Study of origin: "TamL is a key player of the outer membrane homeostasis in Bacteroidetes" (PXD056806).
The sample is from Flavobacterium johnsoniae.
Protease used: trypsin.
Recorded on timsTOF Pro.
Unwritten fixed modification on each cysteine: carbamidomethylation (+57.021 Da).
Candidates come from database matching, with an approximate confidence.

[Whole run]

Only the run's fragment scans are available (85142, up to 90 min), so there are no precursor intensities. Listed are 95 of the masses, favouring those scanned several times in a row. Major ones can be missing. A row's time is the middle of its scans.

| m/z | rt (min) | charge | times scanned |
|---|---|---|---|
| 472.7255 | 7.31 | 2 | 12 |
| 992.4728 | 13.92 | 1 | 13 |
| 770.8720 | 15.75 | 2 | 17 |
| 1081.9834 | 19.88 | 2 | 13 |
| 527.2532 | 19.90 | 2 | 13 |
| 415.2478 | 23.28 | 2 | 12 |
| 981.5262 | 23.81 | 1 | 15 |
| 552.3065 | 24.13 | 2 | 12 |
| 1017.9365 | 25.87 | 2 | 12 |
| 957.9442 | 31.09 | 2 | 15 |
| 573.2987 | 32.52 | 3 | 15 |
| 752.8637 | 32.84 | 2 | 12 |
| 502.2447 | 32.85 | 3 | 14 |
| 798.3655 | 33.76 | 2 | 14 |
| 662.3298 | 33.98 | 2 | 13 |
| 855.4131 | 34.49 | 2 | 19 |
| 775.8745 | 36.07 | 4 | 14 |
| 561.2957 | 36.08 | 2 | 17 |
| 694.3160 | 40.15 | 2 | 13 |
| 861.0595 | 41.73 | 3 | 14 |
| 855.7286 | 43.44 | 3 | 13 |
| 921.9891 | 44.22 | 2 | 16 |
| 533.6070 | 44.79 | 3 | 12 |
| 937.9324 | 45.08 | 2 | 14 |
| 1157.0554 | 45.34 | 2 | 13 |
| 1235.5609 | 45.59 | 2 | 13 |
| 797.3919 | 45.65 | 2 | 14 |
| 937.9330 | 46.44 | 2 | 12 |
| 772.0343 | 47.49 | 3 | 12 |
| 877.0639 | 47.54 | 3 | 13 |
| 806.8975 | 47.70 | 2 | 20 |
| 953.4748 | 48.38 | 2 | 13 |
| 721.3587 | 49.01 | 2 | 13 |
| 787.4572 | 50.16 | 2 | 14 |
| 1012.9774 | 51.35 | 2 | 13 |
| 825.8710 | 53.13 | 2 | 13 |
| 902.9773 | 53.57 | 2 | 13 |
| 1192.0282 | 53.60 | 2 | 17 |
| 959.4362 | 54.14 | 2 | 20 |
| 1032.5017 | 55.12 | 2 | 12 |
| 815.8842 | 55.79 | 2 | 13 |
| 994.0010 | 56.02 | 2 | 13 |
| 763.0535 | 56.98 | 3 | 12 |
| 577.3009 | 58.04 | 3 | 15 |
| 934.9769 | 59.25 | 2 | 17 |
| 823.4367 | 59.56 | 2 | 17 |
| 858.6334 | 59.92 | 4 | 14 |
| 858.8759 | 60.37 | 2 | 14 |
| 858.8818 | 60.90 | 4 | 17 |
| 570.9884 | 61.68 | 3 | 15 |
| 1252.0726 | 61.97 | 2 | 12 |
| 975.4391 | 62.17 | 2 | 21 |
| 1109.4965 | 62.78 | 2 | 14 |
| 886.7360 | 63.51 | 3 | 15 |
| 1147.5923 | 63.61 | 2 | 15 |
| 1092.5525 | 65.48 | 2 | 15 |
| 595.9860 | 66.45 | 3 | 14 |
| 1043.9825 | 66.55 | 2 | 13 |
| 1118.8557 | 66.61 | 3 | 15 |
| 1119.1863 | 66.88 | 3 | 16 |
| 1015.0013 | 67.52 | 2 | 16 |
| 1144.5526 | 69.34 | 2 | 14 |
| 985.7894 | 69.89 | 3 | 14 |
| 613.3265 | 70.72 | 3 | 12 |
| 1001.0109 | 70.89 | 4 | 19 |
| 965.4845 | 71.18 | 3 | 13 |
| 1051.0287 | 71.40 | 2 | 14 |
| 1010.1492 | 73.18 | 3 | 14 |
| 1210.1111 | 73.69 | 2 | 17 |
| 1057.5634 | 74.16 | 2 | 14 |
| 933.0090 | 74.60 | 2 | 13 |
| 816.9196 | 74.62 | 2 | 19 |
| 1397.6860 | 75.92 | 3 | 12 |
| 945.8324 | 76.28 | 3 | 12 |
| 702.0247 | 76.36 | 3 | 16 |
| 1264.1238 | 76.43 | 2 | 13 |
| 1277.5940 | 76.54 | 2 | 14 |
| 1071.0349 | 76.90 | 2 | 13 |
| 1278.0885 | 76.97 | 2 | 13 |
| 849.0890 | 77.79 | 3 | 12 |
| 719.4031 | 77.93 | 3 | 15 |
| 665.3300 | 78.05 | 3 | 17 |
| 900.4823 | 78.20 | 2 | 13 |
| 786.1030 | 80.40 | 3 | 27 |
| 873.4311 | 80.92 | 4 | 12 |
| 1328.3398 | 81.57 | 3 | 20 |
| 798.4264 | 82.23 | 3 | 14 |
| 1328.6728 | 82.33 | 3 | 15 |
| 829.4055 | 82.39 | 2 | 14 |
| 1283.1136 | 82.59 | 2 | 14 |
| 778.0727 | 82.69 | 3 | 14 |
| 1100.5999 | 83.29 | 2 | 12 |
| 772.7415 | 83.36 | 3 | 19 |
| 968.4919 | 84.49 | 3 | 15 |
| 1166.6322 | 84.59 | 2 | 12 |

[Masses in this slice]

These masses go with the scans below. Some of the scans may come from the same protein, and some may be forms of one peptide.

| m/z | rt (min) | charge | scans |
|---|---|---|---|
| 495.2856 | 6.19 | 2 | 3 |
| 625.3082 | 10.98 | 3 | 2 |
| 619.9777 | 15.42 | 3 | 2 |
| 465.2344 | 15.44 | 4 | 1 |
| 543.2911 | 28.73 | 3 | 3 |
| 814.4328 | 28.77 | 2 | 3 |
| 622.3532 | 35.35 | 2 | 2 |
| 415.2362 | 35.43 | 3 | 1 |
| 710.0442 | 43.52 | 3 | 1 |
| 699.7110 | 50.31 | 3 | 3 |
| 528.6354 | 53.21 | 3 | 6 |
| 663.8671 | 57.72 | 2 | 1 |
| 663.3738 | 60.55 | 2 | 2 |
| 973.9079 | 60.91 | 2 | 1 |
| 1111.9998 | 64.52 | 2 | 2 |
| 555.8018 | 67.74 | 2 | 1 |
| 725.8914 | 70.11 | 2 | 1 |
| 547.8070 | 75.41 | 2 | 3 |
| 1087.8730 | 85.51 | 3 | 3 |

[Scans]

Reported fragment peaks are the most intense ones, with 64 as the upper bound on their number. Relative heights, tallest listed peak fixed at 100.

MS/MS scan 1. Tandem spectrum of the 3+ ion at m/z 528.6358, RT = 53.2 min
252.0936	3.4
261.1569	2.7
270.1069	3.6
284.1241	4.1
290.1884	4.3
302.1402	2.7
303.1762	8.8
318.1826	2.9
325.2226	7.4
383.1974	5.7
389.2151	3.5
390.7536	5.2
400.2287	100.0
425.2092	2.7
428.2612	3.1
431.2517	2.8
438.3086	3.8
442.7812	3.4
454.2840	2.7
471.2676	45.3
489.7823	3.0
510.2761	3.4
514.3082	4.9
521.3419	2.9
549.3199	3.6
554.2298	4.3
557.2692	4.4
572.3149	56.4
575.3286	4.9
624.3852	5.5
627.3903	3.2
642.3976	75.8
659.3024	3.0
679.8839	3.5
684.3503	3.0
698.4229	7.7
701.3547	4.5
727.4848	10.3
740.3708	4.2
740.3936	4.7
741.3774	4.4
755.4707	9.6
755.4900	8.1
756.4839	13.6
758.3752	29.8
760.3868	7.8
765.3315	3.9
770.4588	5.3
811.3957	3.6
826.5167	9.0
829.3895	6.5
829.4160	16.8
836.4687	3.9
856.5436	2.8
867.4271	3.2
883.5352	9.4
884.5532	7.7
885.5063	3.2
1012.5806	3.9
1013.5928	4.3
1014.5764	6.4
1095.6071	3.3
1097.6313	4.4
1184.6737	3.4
Top hit: KPVIGFIAGETAPAGR, probability 99%
Protein: Succinate--CoA ligase [ADP-forming] subunit alpha (sucD, A5FFV4)
Annotation:
| m/z | ion |
|---|---|
| 303.18 | y3 |
| 318.18 | int(IGF) |
| 325.22 | b3 |
| 383.20 | y4-17 |
| 389.22 | int(GFIA) |
| 400.23 | y4 |
| 438.31 | b4 |
| 471.27 | y5 |
| 572.31 | y6 |
| 624.39 | b6-18 |
| 627.39 | int(PVIGFI) |
| 642.40 | b6 |
| 679.88 | y14^2 |
| 701.35 | y7 |
| 727.48 | a7 |
| 740.37 | y8-18 |
| 755.49 | b7 |
| 758.38 | y8 |
| 811.40 | y9-18 |
| 826.52 | b8 |
| 829.42 | y9 |
| 883.54 | b9 |
| 1012.58 | b10 |
| 1013.59 | b10+i |
| 1095.61 | b11-18 |
| 1184.67 | b12 |

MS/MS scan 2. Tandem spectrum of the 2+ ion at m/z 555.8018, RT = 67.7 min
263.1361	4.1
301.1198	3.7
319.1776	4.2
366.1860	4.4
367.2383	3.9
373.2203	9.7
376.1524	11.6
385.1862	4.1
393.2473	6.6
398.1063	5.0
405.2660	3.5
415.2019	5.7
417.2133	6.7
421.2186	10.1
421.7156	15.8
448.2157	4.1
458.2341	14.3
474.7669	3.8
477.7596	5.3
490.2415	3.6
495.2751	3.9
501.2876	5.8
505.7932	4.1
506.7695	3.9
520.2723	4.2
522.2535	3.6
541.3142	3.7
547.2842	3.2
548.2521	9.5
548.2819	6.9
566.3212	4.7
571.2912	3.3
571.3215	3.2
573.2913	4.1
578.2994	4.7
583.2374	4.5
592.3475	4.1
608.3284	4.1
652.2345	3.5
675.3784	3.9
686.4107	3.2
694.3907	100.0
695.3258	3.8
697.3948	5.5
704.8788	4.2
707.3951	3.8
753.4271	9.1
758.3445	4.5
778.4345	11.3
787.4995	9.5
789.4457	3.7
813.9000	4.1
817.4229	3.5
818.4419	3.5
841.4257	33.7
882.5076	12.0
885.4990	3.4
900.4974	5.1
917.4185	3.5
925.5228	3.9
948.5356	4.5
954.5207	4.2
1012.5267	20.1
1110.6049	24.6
Top hit: VGIM(ox)PGFVFK, probability 99%
Protein: Succinate--CoA ligase [ADP-forming] subunit alpha (sucD, A5FFV4)
Annotation:
| m/z | ion |
|---|---|
| 393.25 | y3 |
| 415.20 | int(GIM(ox)P) |
| 417.21 | b4 |
| 421.22 | y7^2 |
| 477.76 | y8^2 |
| 547.28 | precursor-17^2 |
| 548.28 | int(PGFVF) |
| 571.29 | b6 |
| 694.39 | y6 |
| 753.43 | b8-64 |
| 817.42 | b8 |
| 841.43 | y7 |
| 900.50 | b9-64 |
| 954.52 | y8 |
| 1110.60 | precursor |

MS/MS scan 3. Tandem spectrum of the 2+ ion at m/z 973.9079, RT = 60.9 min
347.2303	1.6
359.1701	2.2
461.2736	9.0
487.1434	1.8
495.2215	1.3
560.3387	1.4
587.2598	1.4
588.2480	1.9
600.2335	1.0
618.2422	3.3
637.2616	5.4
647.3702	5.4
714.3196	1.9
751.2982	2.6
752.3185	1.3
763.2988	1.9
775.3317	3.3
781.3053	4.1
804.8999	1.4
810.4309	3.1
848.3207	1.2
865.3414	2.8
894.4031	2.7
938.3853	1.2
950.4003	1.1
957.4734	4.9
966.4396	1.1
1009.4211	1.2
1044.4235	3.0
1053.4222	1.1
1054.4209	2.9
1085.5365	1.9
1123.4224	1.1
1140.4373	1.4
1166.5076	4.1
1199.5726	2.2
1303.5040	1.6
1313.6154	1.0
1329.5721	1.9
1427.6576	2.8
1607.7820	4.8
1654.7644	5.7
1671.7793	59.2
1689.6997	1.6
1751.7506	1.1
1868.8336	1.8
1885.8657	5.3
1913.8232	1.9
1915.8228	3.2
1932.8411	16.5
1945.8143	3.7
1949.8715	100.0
Top hit: EMDELYLDYNDANADR, probability 90%
Protein: Probable ATP-binding protein YbiT (SAMN05444388_10220, A0A1M6XU67)
Annotation:
| m/z | ion |
|---|---|
| 487.14 | b4-18 |
| 600.23 | b5-18 |
| 618.24 | b5 |
| 763.30 | b6-18 |
| 775.33 | y7 |
| 781.31 | b6 |
| 938.39 | y8 |
| 1009.42 | b8 |
| 1053.42 | y9 |
| 1166.51 | y10 |
| 1329.57 | y11 |

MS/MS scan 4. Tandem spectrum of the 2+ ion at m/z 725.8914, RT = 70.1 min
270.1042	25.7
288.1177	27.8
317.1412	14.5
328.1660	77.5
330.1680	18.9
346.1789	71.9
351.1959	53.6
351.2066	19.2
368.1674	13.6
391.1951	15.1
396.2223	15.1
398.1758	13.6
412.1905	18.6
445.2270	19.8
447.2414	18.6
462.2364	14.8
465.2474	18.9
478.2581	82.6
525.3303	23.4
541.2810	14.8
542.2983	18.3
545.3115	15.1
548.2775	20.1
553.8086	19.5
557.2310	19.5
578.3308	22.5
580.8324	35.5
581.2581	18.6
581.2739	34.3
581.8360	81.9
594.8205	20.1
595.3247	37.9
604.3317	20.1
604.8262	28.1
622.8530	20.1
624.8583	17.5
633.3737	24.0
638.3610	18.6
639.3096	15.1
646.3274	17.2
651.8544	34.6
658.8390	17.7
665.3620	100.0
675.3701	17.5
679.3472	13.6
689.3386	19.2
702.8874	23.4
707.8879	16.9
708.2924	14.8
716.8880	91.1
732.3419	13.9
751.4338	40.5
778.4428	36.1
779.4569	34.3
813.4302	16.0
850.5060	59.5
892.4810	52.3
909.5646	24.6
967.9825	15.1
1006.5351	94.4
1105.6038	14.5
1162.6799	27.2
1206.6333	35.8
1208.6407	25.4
Top hit: MLTVNNLSVQFGK, probability 99%
Protein: Probable ATP-binding protein YbiT (SAMN05444388_10220, A0A1M6XU67)
Annotation:
| m/z | ion |
|---|---|
| 328.17 | b3-18 |
| 346.18 | b3 |
| 351.21 | y3 |
| 462.24 | y4-17 |
| 541.28 | b5-18 |
| 578.33 | y5 |
| 594.82 | y11-18^2 |
| 595.32 | y11-17^2 |
| 651.85 | y12-17^2 |
| 665.36 | y6 |
| 716.89 | precursor-18^2 |
| 778.44 | y7 |
| 892.48 | y8 |
| 1006.54 | y9 |
| 1105.60 | y10 |
| 1206.63 | y11 |

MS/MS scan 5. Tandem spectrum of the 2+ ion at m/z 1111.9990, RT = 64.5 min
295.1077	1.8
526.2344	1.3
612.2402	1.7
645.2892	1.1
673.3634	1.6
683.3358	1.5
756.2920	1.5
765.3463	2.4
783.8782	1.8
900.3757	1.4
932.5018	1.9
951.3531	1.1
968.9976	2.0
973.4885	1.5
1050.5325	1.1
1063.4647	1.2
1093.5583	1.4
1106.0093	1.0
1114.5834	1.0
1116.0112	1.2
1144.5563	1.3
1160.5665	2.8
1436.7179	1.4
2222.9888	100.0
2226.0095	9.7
Top hit: YMTFDEYLDDEKIQEQR, probability 90%
Protein: Probable ATP-binding protein YbiT (SAMN05444388_10220, A0A1M6XU67)
Annotation:
| m/z | ion |
|---|---|
| 295.11 | b2 |
| 673.36 | y5 |
| 1063.46 | b8 |
| 1160.57 | y9 |
| 1436.72 | y11 |

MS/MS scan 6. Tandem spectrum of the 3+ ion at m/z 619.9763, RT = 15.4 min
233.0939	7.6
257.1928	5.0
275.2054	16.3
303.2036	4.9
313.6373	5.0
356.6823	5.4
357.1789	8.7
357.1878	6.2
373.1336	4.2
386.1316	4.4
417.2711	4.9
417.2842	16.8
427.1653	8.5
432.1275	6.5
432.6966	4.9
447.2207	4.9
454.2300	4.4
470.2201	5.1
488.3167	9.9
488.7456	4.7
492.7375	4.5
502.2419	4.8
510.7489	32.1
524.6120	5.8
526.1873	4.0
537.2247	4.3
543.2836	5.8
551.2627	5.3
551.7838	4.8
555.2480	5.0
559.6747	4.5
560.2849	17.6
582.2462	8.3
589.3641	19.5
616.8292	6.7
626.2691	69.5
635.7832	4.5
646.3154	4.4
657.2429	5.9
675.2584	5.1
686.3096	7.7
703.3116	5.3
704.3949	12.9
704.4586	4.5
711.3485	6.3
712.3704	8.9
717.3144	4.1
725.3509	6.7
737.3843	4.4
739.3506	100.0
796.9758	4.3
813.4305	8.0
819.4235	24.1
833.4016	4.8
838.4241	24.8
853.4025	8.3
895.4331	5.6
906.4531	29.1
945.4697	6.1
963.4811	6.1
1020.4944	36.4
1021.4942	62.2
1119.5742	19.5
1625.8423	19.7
Top hit: TMGHAGAIVGGSDDTAAAKK, probability 99%
Protein: Succinate--CoA ligase [ADP-forming] subunit alpha (sucD, A5FFV4)
Annotation:
| m/z | ion |
|---|---|
| 233.09 | b2 |
| 275.21 | y2 |
| 313.64 | b7^2 |
| 417.28 | y4 |
| 488.32 | y5 |
| 502.24 | y11-17^2 |
| 510.75 | y11^2 |
| 537.22 | b6-18 |
| 560.28 | y12^2 |
| 589.36 | y6 |
| 616.83 | y13^2 |
| 626.27 | b7 |
| 704.39 | y7 |
| 739.35 | b8 |
| 813.43 | y18^2 |
| 819.42 | y8 |
| 838.42 | b9 |
| 895.43 | b10 |
| 906.45 | y9 |
| 945.47 | y10-18 |
| 963.48 | y10 |
| 1020.49 | y11 |
| 1021.49 | b12-18 |
| 1119.57 | y12 |
| 1625.84 | y18 |

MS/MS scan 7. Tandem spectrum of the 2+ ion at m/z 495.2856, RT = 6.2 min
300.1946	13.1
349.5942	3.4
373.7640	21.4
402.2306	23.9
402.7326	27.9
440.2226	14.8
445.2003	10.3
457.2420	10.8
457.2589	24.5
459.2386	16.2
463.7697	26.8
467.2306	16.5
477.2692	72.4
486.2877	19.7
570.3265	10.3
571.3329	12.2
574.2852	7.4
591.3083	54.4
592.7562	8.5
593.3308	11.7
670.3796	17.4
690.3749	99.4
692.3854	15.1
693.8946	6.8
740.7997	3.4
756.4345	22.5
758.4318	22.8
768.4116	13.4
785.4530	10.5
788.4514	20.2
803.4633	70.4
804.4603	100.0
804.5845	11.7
Top hit: SVLVNKDSK, probability 99%
Protein: Succinate--CoA ligase [ADP-forming] subunit alpha (sucD, A5FFV4)
Annotation:
| m/z | ion |
|---|---|
| 300.19 | b3 |
| 402.23 | y7^2 |
| 457.24 | int(VNKD) |
| 477.27 | y4 |
| 486.29 | precursor-18^2 |
| 574.29 | y5-17 |
| 591.31 | y5 |
| 690.37 | y6 |
| 756.43 | b7 |
| 785.45 | y7-18 |
| 803.46 | y7 |

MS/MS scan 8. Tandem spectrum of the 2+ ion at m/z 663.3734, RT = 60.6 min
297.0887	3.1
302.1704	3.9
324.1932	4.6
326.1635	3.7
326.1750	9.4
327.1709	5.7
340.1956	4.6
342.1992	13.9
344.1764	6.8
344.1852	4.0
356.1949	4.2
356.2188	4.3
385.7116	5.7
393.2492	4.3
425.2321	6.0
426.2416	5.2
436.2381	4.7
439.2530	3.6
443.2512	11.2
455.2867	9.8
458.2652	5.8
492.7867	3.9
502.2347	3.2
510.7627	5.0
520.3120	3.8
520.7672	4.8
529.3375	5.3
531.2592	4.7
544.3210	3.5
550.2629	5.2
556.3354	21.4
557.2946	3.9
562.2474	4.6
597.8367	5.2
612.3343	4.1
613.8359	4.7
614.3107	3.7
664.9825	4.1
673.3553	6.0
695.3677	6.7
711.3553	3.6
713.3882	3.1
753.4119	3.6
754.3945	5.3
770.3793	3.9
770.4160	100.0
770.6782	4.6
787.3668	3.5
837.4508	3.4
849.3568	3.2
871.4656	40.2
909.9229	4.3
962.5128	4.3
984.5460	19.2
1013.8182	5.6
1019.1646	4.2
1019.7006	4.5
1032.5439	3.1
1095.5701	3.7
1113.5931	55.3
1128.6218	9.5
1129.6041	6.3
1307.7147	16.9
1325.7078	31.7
Top hit: IVELTPNGVIDR, probability 90%
Protein: Probable ATP-binding protein YbiT (SAMN05444388_10220, A0A1M6XU67)
Annotation:
| m/z | ion |
|---|---|
| 324.19 | b3-18 |
| 342.20 | b3 |
| 385.71 | y7^2 |
| 436.24 | y8^2 |
| 443.25 | int(VELT) |
| 455.29 | b4 |
| 556.34 | b5 |
| 557.29 | y10^2 |
| 597.84 | y11-18^2 |
| 673.36 | y6 |
| 770.42 | y7 |
| 871.47 | y8 |
| 984.55 | y9 |
| 1095.57 | y10-18 |
| 1113.59 | y10 |

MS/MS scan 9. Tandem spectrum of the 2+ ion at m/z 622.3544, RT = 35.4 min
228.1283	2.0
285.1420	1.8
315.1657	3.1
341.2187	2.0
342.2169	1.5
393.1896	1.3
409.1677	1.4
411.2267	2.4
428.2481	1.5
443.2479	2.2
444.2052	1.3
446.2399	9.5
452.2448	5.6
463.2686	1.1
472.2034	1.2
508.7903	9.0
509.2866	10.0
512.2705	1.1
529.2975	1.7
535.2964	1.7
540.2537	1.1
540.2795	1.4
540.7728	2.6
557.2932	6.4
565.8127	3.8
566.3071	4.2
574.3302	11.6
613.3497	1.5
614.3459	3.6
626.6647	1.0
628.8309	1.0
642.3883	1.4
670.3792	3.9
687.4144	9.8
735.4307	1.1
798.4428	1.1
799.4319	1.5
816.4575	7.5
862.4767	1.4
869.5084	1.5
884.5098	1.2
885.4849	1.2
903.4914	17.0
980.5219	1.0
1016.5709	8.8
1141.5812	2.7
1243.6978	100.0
Top hit: LNISEIKPSSR, probability 99%
Protein: Probable ATP-binding protein YbiT (SAMN05444388_10220, A0A1M6XU67)
Annotation:
| m/z | ion |
|---|---|
| 315.17 | int(NIS) |
| 341.22 | b3 |
| 411.23 | b4-17 |
| 428.25 | b4 |
| 443.25 | y8-18^2 |
| 444.21 | int(NISE) |
| 446.24 | y4 |
| 452.24 | y8^2 |
| 508.79 | y9^2 |
| 529.30 | a5 |
| 535.30 | b10^2 |
| 557.29 | b5 |
| 565.81 | y10^2 |
| 574.33 | y5 |
| 613.35 | precursor-18^2 |
| 670.38 | b6 |
| 687.41 | y6 |
| 798.44 | y7-18 |
| 799.43 | y7-17 |
| 816.46 | y7 |
| 885.48 | y8-18 |
| 903.49 | y8 |
| 1016.57 | y9 |
| 1243.70 | precursor |

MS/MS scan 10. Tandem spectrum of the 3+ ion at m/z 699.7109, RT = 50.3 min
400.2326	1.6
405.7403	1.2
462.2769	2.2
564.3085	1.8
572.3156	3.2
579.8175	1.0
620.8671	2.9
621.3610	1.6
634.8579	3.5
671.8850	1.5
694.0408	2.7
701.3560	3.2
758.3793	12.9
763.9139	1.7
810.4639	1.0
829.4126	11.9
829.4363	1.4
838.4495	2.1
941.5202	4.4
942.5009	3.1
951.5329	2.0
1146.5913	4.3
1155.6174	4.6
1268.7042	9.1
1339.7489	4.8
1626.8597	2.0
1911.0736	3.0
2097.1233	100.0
Against scan 1, this peptide measures about 513.23 Da heavier. Recurring here: that scan's y4, y6, y7, y8 and y9. Moved by the same mass: scan 1's b3 to 838.45 (b8 here), b4 to 951.53 (b9 here), b6 to 1155.62 (b11 here), b7 to 1268.70 (b12 here), b8 to 1339.75 (b13 here).
Top hit: ADGNRKPVIGFIAGETAPAGR, probability 99%
Protein: Succinate--CoA ligase [ADP-forming] subunit alpha (sucD, A5FFV4)
Annotation:
| m/z | ion |
|---|---|
| 400.23 | y4 |
| 572.32 | y6 |
| 634.86 | b12^2 |
| 694.04 | precursor-17^3 |
| 701.36 | y7 |
| 758.38 | y8 |
| 829.41 | y9 |
| 838.45 | b8 |
| 942.50 | y10 |
| 951.53 | b9 |
| 1146.59 | y12 |
| 1155.62 | b11 |
| 1268.70 | b12 |
| 1339.75 | b13 |
| 1626.86 | b16 |
| 1911.07 | y19 |
| 2097.12 | precursor |

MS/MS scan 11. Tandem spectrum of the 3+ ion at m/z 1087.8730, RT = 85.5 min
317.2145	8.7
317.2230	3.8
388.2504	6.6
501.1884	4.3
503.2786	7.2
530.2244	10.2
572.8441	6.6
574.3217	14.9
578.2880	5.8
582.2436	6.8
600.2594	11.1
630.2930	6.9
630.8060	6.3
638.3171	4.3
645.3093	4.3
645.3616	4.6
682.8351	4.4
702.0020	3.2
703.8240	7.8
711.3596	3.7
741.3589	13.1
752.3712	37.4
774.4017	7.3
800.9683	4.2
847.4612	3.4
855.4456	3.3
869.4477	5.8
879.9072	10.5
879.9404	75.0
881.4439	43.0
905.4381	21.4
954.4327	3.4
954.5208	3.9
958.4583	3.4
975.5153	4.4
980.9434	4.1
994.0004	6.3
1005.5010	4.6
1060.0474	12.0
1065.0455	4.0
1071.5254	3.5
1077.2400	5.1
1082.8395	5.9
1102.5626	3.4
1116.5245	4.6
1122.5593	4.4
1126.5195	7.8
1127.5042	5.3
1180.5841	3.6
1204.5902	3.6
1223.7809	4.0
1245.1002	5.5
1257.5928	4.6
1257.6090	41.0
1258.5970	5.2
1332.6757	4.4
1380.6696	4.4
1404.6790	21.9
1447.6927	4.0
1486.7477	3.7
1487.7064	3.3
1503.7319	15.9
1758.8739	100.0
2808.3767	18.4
Top hit: DAVDQAGADTSIIFVPPAFAADAIMEAADAGIK, probability 90%
Protein: Succinate--CoA ligase [ADP-forming] subunit alpha (sucD, A5FFV4)
Annotation:
| m/z | ion |
|---|---|
| 317.21 | y3 |
| 388.25 | y4 |
| 503.28 | y5 |
| 574.32 | y6 |
| 582.24 | b6-18 |
| 600.26 | b6 |
| 638.32 | y13^2 |
| 645.36 | y7 |
| 774.40 | y8 |
| 879.94 | y18^2 |
| 905.44 | y9 |
| 994.00 | y20-18^2 |
| 1126.52 | b12-18 |
| 1127.50 | b12-17 |
| 1204.59 | y12 |
| 1257.59 | b13 |
| 1257.61 | y13-18 |
| 1258.60 | y13-17 |
| 1404.68 | b14 |
| 1503.73 | b15 |
| 1758.87 | y18 |

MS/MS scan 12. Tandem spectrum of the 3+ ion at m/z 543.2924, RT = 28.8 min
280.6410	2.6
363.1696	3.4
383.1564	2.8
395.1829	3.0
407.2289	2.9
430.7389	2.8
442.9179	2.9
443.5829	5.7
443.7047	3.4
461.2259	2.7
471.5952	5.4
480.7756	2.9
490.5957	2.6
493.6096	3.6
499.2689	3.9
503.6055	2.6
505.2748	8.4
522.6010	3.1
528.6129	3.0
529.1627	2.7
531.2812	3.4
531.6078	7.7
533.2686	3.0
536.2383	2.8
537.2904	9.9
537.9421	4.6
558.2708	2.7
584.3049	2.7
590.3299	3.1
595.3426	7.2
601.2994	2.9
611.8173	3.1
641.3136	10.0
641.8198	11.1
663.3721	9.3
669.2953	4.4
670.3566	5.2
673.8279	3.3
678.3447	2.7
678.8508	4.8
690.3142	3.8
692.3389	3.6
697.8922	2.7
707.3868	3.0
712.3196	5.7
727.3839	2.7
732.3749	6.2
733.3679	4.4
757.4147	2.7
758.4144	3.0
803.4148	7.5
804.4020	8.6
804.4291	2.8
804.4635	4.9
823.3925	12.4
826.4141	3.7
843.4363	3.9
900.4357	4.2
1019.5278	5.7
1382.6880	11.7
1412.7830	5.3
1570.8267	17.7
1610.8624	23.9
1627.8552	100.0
Top hit: GGTSHLDRPVFNTVK, probability 99%
Protein: Succinate--CoA ligase [ADP-forming] subunit alpha (sucD, A5FFV4)
Annotation:
| m/z | ion |
|---|---|
| 363.17 | int(FNT) |
| 461.23 | b9^2 |
| 471.60 | y12^3 |
| 480.78 | y8^2 |
| 505.27 | y13^3 |
| 537.29 | precursor-18^3 |
| 584.30 | b11^2 |
| 590.33 | y5-18 |
| 641.31 | b12^2 |
| 641.82 | b12^2+i |
| 663.37 | y11^2 |
| 697.89 | y12-18^2 |
| 732.37 | b14-18^2 |
| 757.41 | y13^2 |
| 804.46 | y7 |
| 1382.69 | b13 |
| 1412.78 | y12 |
| 1570.83 | y14 |
| 1627.86 | precursor |

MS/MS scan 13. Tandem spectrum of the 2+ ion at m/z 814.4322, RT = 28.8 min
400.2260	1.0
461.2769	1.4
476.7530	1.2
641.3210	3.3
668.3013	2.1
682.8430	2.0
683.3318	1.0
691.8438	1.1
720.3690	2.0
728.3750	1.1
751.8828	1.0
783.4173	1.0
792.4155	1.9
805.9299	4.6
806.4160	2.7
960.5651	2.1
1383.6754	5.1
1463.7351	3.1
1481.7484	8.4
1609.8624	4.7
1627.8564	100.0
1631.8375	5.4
Top hit: GGTSHLDRPVFNTVK, probability 90%
Protein: Succinate--CoA ligase [ADP-forming] subunit alpha (sucD, A5FFV4)
Annotation:
| m/z | ion |
|---|---|
| 461.28 | y4 |
| 641.32 | b12^2 |
| 668.30 | b7 |
| 682.84 | b13-18^2 |
| 683.33 | b13-17^2 |
| 691.84 | b13^2 |
| 960.57 | y8 |
| 1463.74 | b14-18 |
| 1481.75 | b14 |
| 1627.86 | precursor |

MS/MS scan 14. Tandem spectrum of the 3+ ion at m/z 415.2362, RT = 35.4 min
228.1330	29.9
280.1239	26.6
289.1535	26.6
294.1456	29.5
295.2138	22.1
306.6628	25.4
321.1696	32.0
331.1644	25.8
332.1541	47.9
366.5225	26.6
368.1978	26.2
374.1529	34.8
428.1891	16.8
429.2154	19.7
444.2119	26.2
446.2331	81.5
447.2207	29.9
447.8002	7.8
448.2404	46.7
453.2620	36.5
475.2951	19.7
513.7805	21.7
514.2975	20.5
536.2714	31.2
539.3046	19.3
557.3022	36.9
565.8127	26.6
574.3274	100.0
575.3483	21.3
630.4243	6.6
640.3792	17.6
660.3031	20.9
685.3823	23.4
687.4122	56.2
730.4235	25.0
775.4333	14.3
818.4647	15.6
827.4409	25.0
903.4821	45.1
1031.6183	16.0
The same neutral mass as scan 9, in a different charge state and at about the same time. The peaks in common include that scan's y4, y5, y6, y8 and y10^2.
Top hit: LNISEIKPSSR, probability 99%
Protein: Probable ATP-binding protein YbiT (SAMN05444388_10220, A0A1M6XU67)
Annotation:
| m/z | ion |
|---|---|
| 228.13 | b2 |
| 332.15 | y3-17 |
| 446.23 | y4 |
| 557.30 | y5-17 |
| 565.81 | y10^2 |
| 574.33 | y5 |
| 687.41 | y6 |
| 903.48 | y8 |

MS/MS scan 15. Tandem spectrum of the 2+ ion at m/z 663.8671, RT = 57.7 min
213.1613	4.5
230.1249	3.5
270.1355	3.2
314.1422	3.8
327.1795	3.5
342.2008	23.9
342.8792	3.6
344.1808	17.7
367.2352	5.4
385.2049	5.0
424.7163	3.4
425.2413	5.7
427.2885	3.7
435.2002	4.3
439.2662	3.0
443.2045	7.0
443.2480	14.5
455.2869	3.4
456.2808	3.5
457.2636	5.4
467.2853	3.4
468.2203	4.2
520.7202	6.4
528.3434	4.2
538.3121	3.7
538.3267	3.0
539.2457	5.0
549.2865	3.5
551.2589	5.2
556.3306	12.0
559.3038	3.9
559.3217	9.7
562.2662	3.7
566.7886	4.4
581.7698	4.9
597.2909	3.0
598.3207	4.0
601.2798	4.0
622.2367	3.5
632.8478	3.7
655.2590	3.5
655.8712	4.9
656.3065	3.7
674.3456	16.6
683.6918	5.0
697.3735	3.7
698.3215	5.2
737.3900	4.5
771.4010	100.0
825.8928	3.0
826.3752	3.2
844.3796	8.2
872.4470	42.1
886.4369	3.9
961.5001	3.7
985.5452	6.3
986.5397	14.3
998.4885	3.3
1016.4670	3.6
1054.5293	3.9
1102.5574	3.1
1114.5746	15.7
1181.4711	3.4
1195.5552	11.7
Compared with scan 8, the neutral mass is about 0.99 Da heavier. Recurring here: scan 8's b3, b4 and b5. Shifted by that mass: that scan's y6 to 674.35, y7 to 771.40, y8 to 872.45, y9 to 985.55, y10 to 1114.57.
Top hit: IVELTPN(deam)GVIDR, probability 99%
Protein: Probable ATP-binding protein YbiT (SAMN05444388_10220, A0A1M6XU67)
Annotation:
| m/z | ion |
|---|---|
| 213.16 | b2 |
| 342.20 | b3 |
| 344.18 | int(ELT) |
| 427.29 | a4 |
| 443.25 | int(VELT) |
| 455.29 | b4 |
| 528.34 | a5 |
| 538.33 | b5-18 |
| 549.29 | y10-17^2 |
| 556.33 | b5 |
| 559.32 | y5 |
| 597.29 | int(PN(deam)GVID) |
| 598.32 | y11-18^2 |
| 674.35 | y6 |
| 771.40 | y7 |
| 872.45 | y8 |
| 985.55 | y9 |
| 1114.57 | y10 |

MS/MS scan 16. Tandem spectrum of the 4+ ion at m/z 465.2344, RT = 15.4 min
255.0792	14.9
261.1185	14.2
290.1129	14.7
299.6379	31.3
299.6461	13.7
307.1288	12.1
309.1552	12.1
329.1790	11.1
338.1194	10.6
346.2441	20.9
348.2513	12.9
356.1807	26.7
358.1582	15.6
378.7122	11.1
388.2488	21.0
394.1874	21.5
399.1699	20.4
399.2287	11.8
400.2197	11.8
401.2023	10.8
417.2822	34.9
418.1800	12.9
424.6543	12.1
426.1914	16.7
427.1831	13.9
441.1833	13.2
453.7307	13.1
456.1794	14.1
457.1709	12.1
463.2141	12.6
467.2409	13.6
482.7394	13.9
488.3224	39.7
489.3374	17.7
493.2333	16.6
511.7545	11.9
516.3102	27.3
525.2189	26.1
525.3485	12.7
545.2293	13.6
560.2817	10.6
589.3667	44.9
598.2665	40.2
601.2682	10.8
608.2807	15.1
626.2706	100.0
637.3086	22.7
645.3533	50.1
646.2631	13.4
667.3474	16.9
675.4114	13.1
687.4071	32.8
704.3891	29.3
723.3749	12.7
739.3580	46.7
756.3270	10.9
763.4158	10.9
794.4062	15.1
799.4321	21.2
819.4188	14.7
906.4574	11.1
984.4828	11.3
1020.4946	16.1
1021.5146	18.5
Same neutral mass as scan 6, in a different charge state and at about the same time. The peaks in common include scan 6's y4, y5, y6, y7, y8, y9, y11 and y12^2.
Top hit: TMGHAGAIVGGSDDTAAAKK, probability 99%
Protein: Succinate--CoA ligase [ADP-forming] subunit alpha (sucD, A5FFV4)
Annotation:
| m/z | ion |
|---|---|
| 290.11 | b3 |
| 346.24 | y3 |
| 401.20 | y8-18^2 |
| 417.28 | y4 |
| 427.18 | b4 |
| 453.73 | y9^2 |
| 488.32 | y5 |
| 560.28 | y12^2 |
| 589.37 | y6 |
| 626.27 | b7 |
| 704.39 | y7 |
| 739.36 | b8 |
| 819.42 | y8 |
| 906.46 | y9 |
| 1020.49 | y11 |

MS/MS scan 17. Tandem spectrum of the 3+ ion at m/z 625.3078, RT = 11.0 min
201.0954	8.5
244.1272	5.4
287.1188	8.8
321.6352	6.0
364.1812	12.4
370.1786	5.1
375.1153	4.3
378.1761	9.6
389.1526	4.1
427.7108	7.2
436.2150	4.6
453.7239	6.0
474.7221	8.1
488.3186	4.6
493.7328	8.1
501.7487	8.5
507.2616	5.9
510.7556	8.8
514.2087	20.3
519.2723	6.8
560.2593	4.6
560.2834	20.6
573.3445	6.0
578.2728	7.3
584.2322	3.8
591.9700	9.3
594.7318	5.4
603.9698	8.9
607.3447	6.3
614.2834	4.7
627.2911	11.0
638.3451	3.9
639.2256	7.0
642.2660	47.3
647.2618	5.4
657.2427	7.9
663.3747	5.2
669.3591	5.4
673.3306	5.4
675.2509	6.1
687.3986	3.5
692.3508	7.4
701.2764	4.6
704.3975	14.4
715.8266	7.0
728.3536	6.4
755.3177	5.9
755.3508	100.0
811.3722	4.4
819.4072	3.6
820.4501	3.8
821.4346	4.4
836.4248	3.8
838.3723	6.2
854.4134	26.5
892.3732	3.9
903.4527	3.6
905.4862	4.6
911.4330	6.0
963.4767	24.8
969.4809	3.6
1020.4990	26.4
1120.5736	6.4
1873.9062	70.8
Against scan 16, the neutral mass is about 15.99 Da heavier. Recurring here: scan 16's y5, y7, y8, y9^2, y11 and y12^2. Shifted by that mass: scan 16's b7 to 642.27, b8 to 755.35.
Top hit: TM(ox)GHAGAIVGGSDDTAAAKK, probability 90%
Protein: Succinate--CoA ligase [ADP-forming] subunit alpha (sucD, A5FFV4)
Annotation:
| m/z | ion |
|---|---|
| 244.13 | int(TAA) |
| 321.64 | b7^2 |
| 375.12 | int(GSDD) |
| 378.18 | b8^2 |
| 427.71 | b9^2 |
| 453.72 | y9^2 |
| 488.32 | y5 |
| 501.75 | y11-18^2 |
| 510.76 | y11^2 |
| 514.21 | b5 |
| 560.28 | y12^2 |
| 603.97 | precursor-64^3 |
| 642.27 | b7 |
| 704.40 | y7 |
| 755.35 | b8 |
| 819.41 | y8 |
| 836.42 | b9-18 |
| 854.41 | b9 |
| 911.43 | b10 |
| 963.48 | y10 |
| 1020.50 | y11 |
| 1873.91 | precursor |

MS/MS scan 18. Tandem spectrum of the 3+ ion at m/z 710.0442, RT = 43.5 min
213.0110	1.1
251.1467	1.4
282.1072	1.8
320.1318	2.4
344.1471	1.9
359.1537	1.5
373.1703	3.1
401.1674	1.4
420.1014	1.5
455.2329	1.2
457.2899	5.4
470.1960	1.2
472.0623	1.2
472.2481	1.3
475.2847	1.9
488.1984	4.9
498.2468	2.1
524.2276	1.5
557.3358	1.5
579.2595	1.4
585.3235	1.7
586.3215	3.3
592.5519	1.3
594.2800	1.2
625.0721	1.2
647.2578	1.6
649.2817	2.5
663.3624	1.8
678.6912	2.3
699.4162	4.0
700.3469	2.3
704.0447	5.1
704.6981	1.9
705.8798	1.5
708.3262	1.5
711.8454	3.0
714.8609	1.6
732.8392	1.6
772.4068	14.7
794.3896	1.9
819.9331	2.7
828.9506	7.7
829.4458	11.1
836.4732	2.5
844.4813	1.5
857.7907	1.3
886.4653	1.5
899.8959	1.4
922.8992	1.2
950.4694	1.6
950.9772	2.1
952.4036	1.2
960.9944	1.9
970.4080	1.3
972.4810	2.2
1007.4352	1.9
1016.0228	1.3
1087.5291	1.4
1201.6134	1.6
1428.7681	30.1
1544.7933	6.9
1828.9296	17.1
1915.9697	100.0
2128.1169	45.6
Top hit: VISGDIDPTSGHIHLEPGKR, probability 99%
Protein: Probable ATP-binding protein YbiT (SAMN05444388_10220, A0A1M6XU67)
Annotation:
| m/z | ion |
|---|---|
| 344.15 | int(DID) |
| 373.17 | int(ISGD) |
| 401.17 | int(GDID) |
| 457.29 | y4 |
| 472.25 | b5 |
| 475.28 | y8^2 |
| 585.32 | b6 |
| 586.32 | y5 |
| 699.42 | y6 |
| 700.35 | b7 |
| 704.04 | precursor-18^3 |
| 705.88 | y13-18^2 |
| 772.41 | y14^2 |
| 819.93 | y15-18^2 |
| 828.95 | y15^2 |
| 829.45 | y15^2+i |
| 836.47 | y7 |
| 886.47 | y16^2 |
| 1428.77 | y13 |
| 1828.93 | y17 |
| 1915.97 | y18 |
| 2128.12 | precursor |

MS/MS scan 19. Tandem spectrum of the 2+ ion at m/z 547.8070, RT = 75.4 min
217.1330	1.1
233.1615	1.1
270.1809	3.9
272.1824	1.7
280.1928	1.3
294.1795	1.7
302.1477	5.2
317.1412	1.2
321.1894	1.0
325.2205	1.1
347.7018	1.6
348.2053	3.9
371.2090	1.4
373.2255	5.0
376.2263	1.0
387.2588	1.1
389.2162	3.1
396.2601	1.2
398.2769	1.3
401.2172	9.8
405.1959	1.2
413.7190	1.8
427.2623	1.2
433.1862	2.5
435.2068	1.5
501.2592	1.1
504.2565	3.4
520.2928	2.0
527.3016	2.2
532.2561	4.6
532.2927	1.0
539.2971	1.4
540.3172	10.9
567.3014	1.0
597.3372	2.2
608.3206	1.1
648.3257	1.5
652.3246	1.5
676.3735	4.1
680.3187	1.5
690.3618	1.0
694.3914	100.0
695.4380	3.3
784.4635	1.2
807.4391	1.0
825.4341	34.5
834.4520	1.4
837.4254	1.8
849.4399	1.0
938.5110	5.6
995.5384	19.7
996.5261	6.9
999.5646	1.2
Against scan 2, the neutral mass is about 15.99 Da lighter. Recurring here: that scan's y6. Moved by the same mass: scan 2's b4 to 401.22, y7 to 825.43, y8 to 938.51.
Top hit: VGIMPGFVFK, probability 99%
Protein: Succinate--CoA ligase [ADP-forming] subunit alpha (sucD, A5FFV4)
Annotation:
| m/z | ion |
|---|---|
| 270.18 | b3 |
| 294.18 | y2 |
| 302.15 | int(PGF) |
| 347.70 | y6^2 |
| 373.23 | a4 |
| 376.23 | y3-17 |
| 401.22 | b4 |
| 433.19 | int(MPGF) |
| 539.30 | precursor-17^2 |
| 540.32 | y4 |
| 597.34 | y5 |
| 694.39 | y6 |
| 825.43 | y7 |
| 938.51 | y8 |
| 995.54 | y9 |

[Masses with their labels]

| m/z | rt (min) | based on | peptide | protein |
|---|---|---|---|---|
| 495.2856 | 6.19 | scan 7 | SVLVNKDSK | sucD |
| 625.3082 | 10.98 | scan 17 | TM(ox)GHAGAIVGGSDDTAAAKK | sucD |
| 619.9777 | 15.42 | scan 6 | TMGHAGAIVGGSDDTAAAKK | sucD |
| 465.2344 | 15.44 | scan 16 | TMGHAGAIVGGSDDTAAAKK | sucD |
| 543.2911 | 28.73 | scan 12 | GGTSHLDRPVFNTVK | sucD |
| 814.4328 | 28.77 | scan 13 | GGTSHLDRPVFNTVK | sucD |
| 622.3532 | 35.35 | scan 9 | LNISEIKPSSR | Probable ATP-binding protein YbiT (A0A1M6XU67) |
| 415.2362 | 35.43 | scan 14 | LNISEIKPSSR | Probable ATP-binding protein YbiT (A0A1M6XU67) |
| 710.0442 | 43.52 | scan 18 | VISGDIDPTSGHIHLEPGKR | Probable ATP-binding protein YbiT (A0A1M6XU67) |
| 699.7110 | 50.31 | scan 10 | ADGNRKPVIGFIAGETAPAGR | sucD |
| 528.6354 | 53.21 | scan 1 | KPVIGFIAGETAPAGR | sucD |
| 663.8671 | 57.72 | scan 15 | IVELTPN(deam)GVIDR | Probable ATP-binding protein YbiT (A0A1M6XU67) |
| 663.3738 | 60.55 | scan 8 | IVELTPNGVIDR | Probable ATP-binding protein YbiT (A0A1M6XU67) |
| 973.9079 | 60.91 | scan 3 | EMDELYLDYNDANADR | Probable ATP-binding protein YbiT (A0A1M6XU67) |
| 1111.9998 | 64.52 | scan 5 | YMTFDEYLDDEKIQEQR | Probable ATP-binding protein YbiT (A0A1M6XU67) |
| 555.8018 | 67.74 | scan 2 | VGIM(ox)PGFVFK | sucD |
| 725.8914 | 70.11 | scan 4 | MLTVNNLSVQFGK | Probable ATP-binding protein YbiT (A0A1M6XU67) |
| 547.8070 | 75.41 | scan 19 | VGIMPGFVFK | sucD |
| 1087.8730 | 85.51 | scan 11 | DAVDQAGADTSIIFVPPAFAADAIMEAADAGIK | sucD |

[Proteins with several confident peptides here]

- Scans 1, 2, 6, 7, 10, 11, 12, 13, 16, 17 and 19: 7 peptides of Succinate--CoA ligase [ADP-forming] subunit alpha (sucD, A5FFV4). These scans cover residues 2-10, 44-91, 135-144 and 224-264 of its 290 residues.
- Scans 3, 4, 5, 8, 9, 14, 15 and 18: 6 peptides of Probable ATP-binding protein YbiT (SAMN05444388_10220, A0A1M6XU67). These scans cover residues 1-13, 46-65, 98-113, 290-300 and 505-533 of its 539 residues.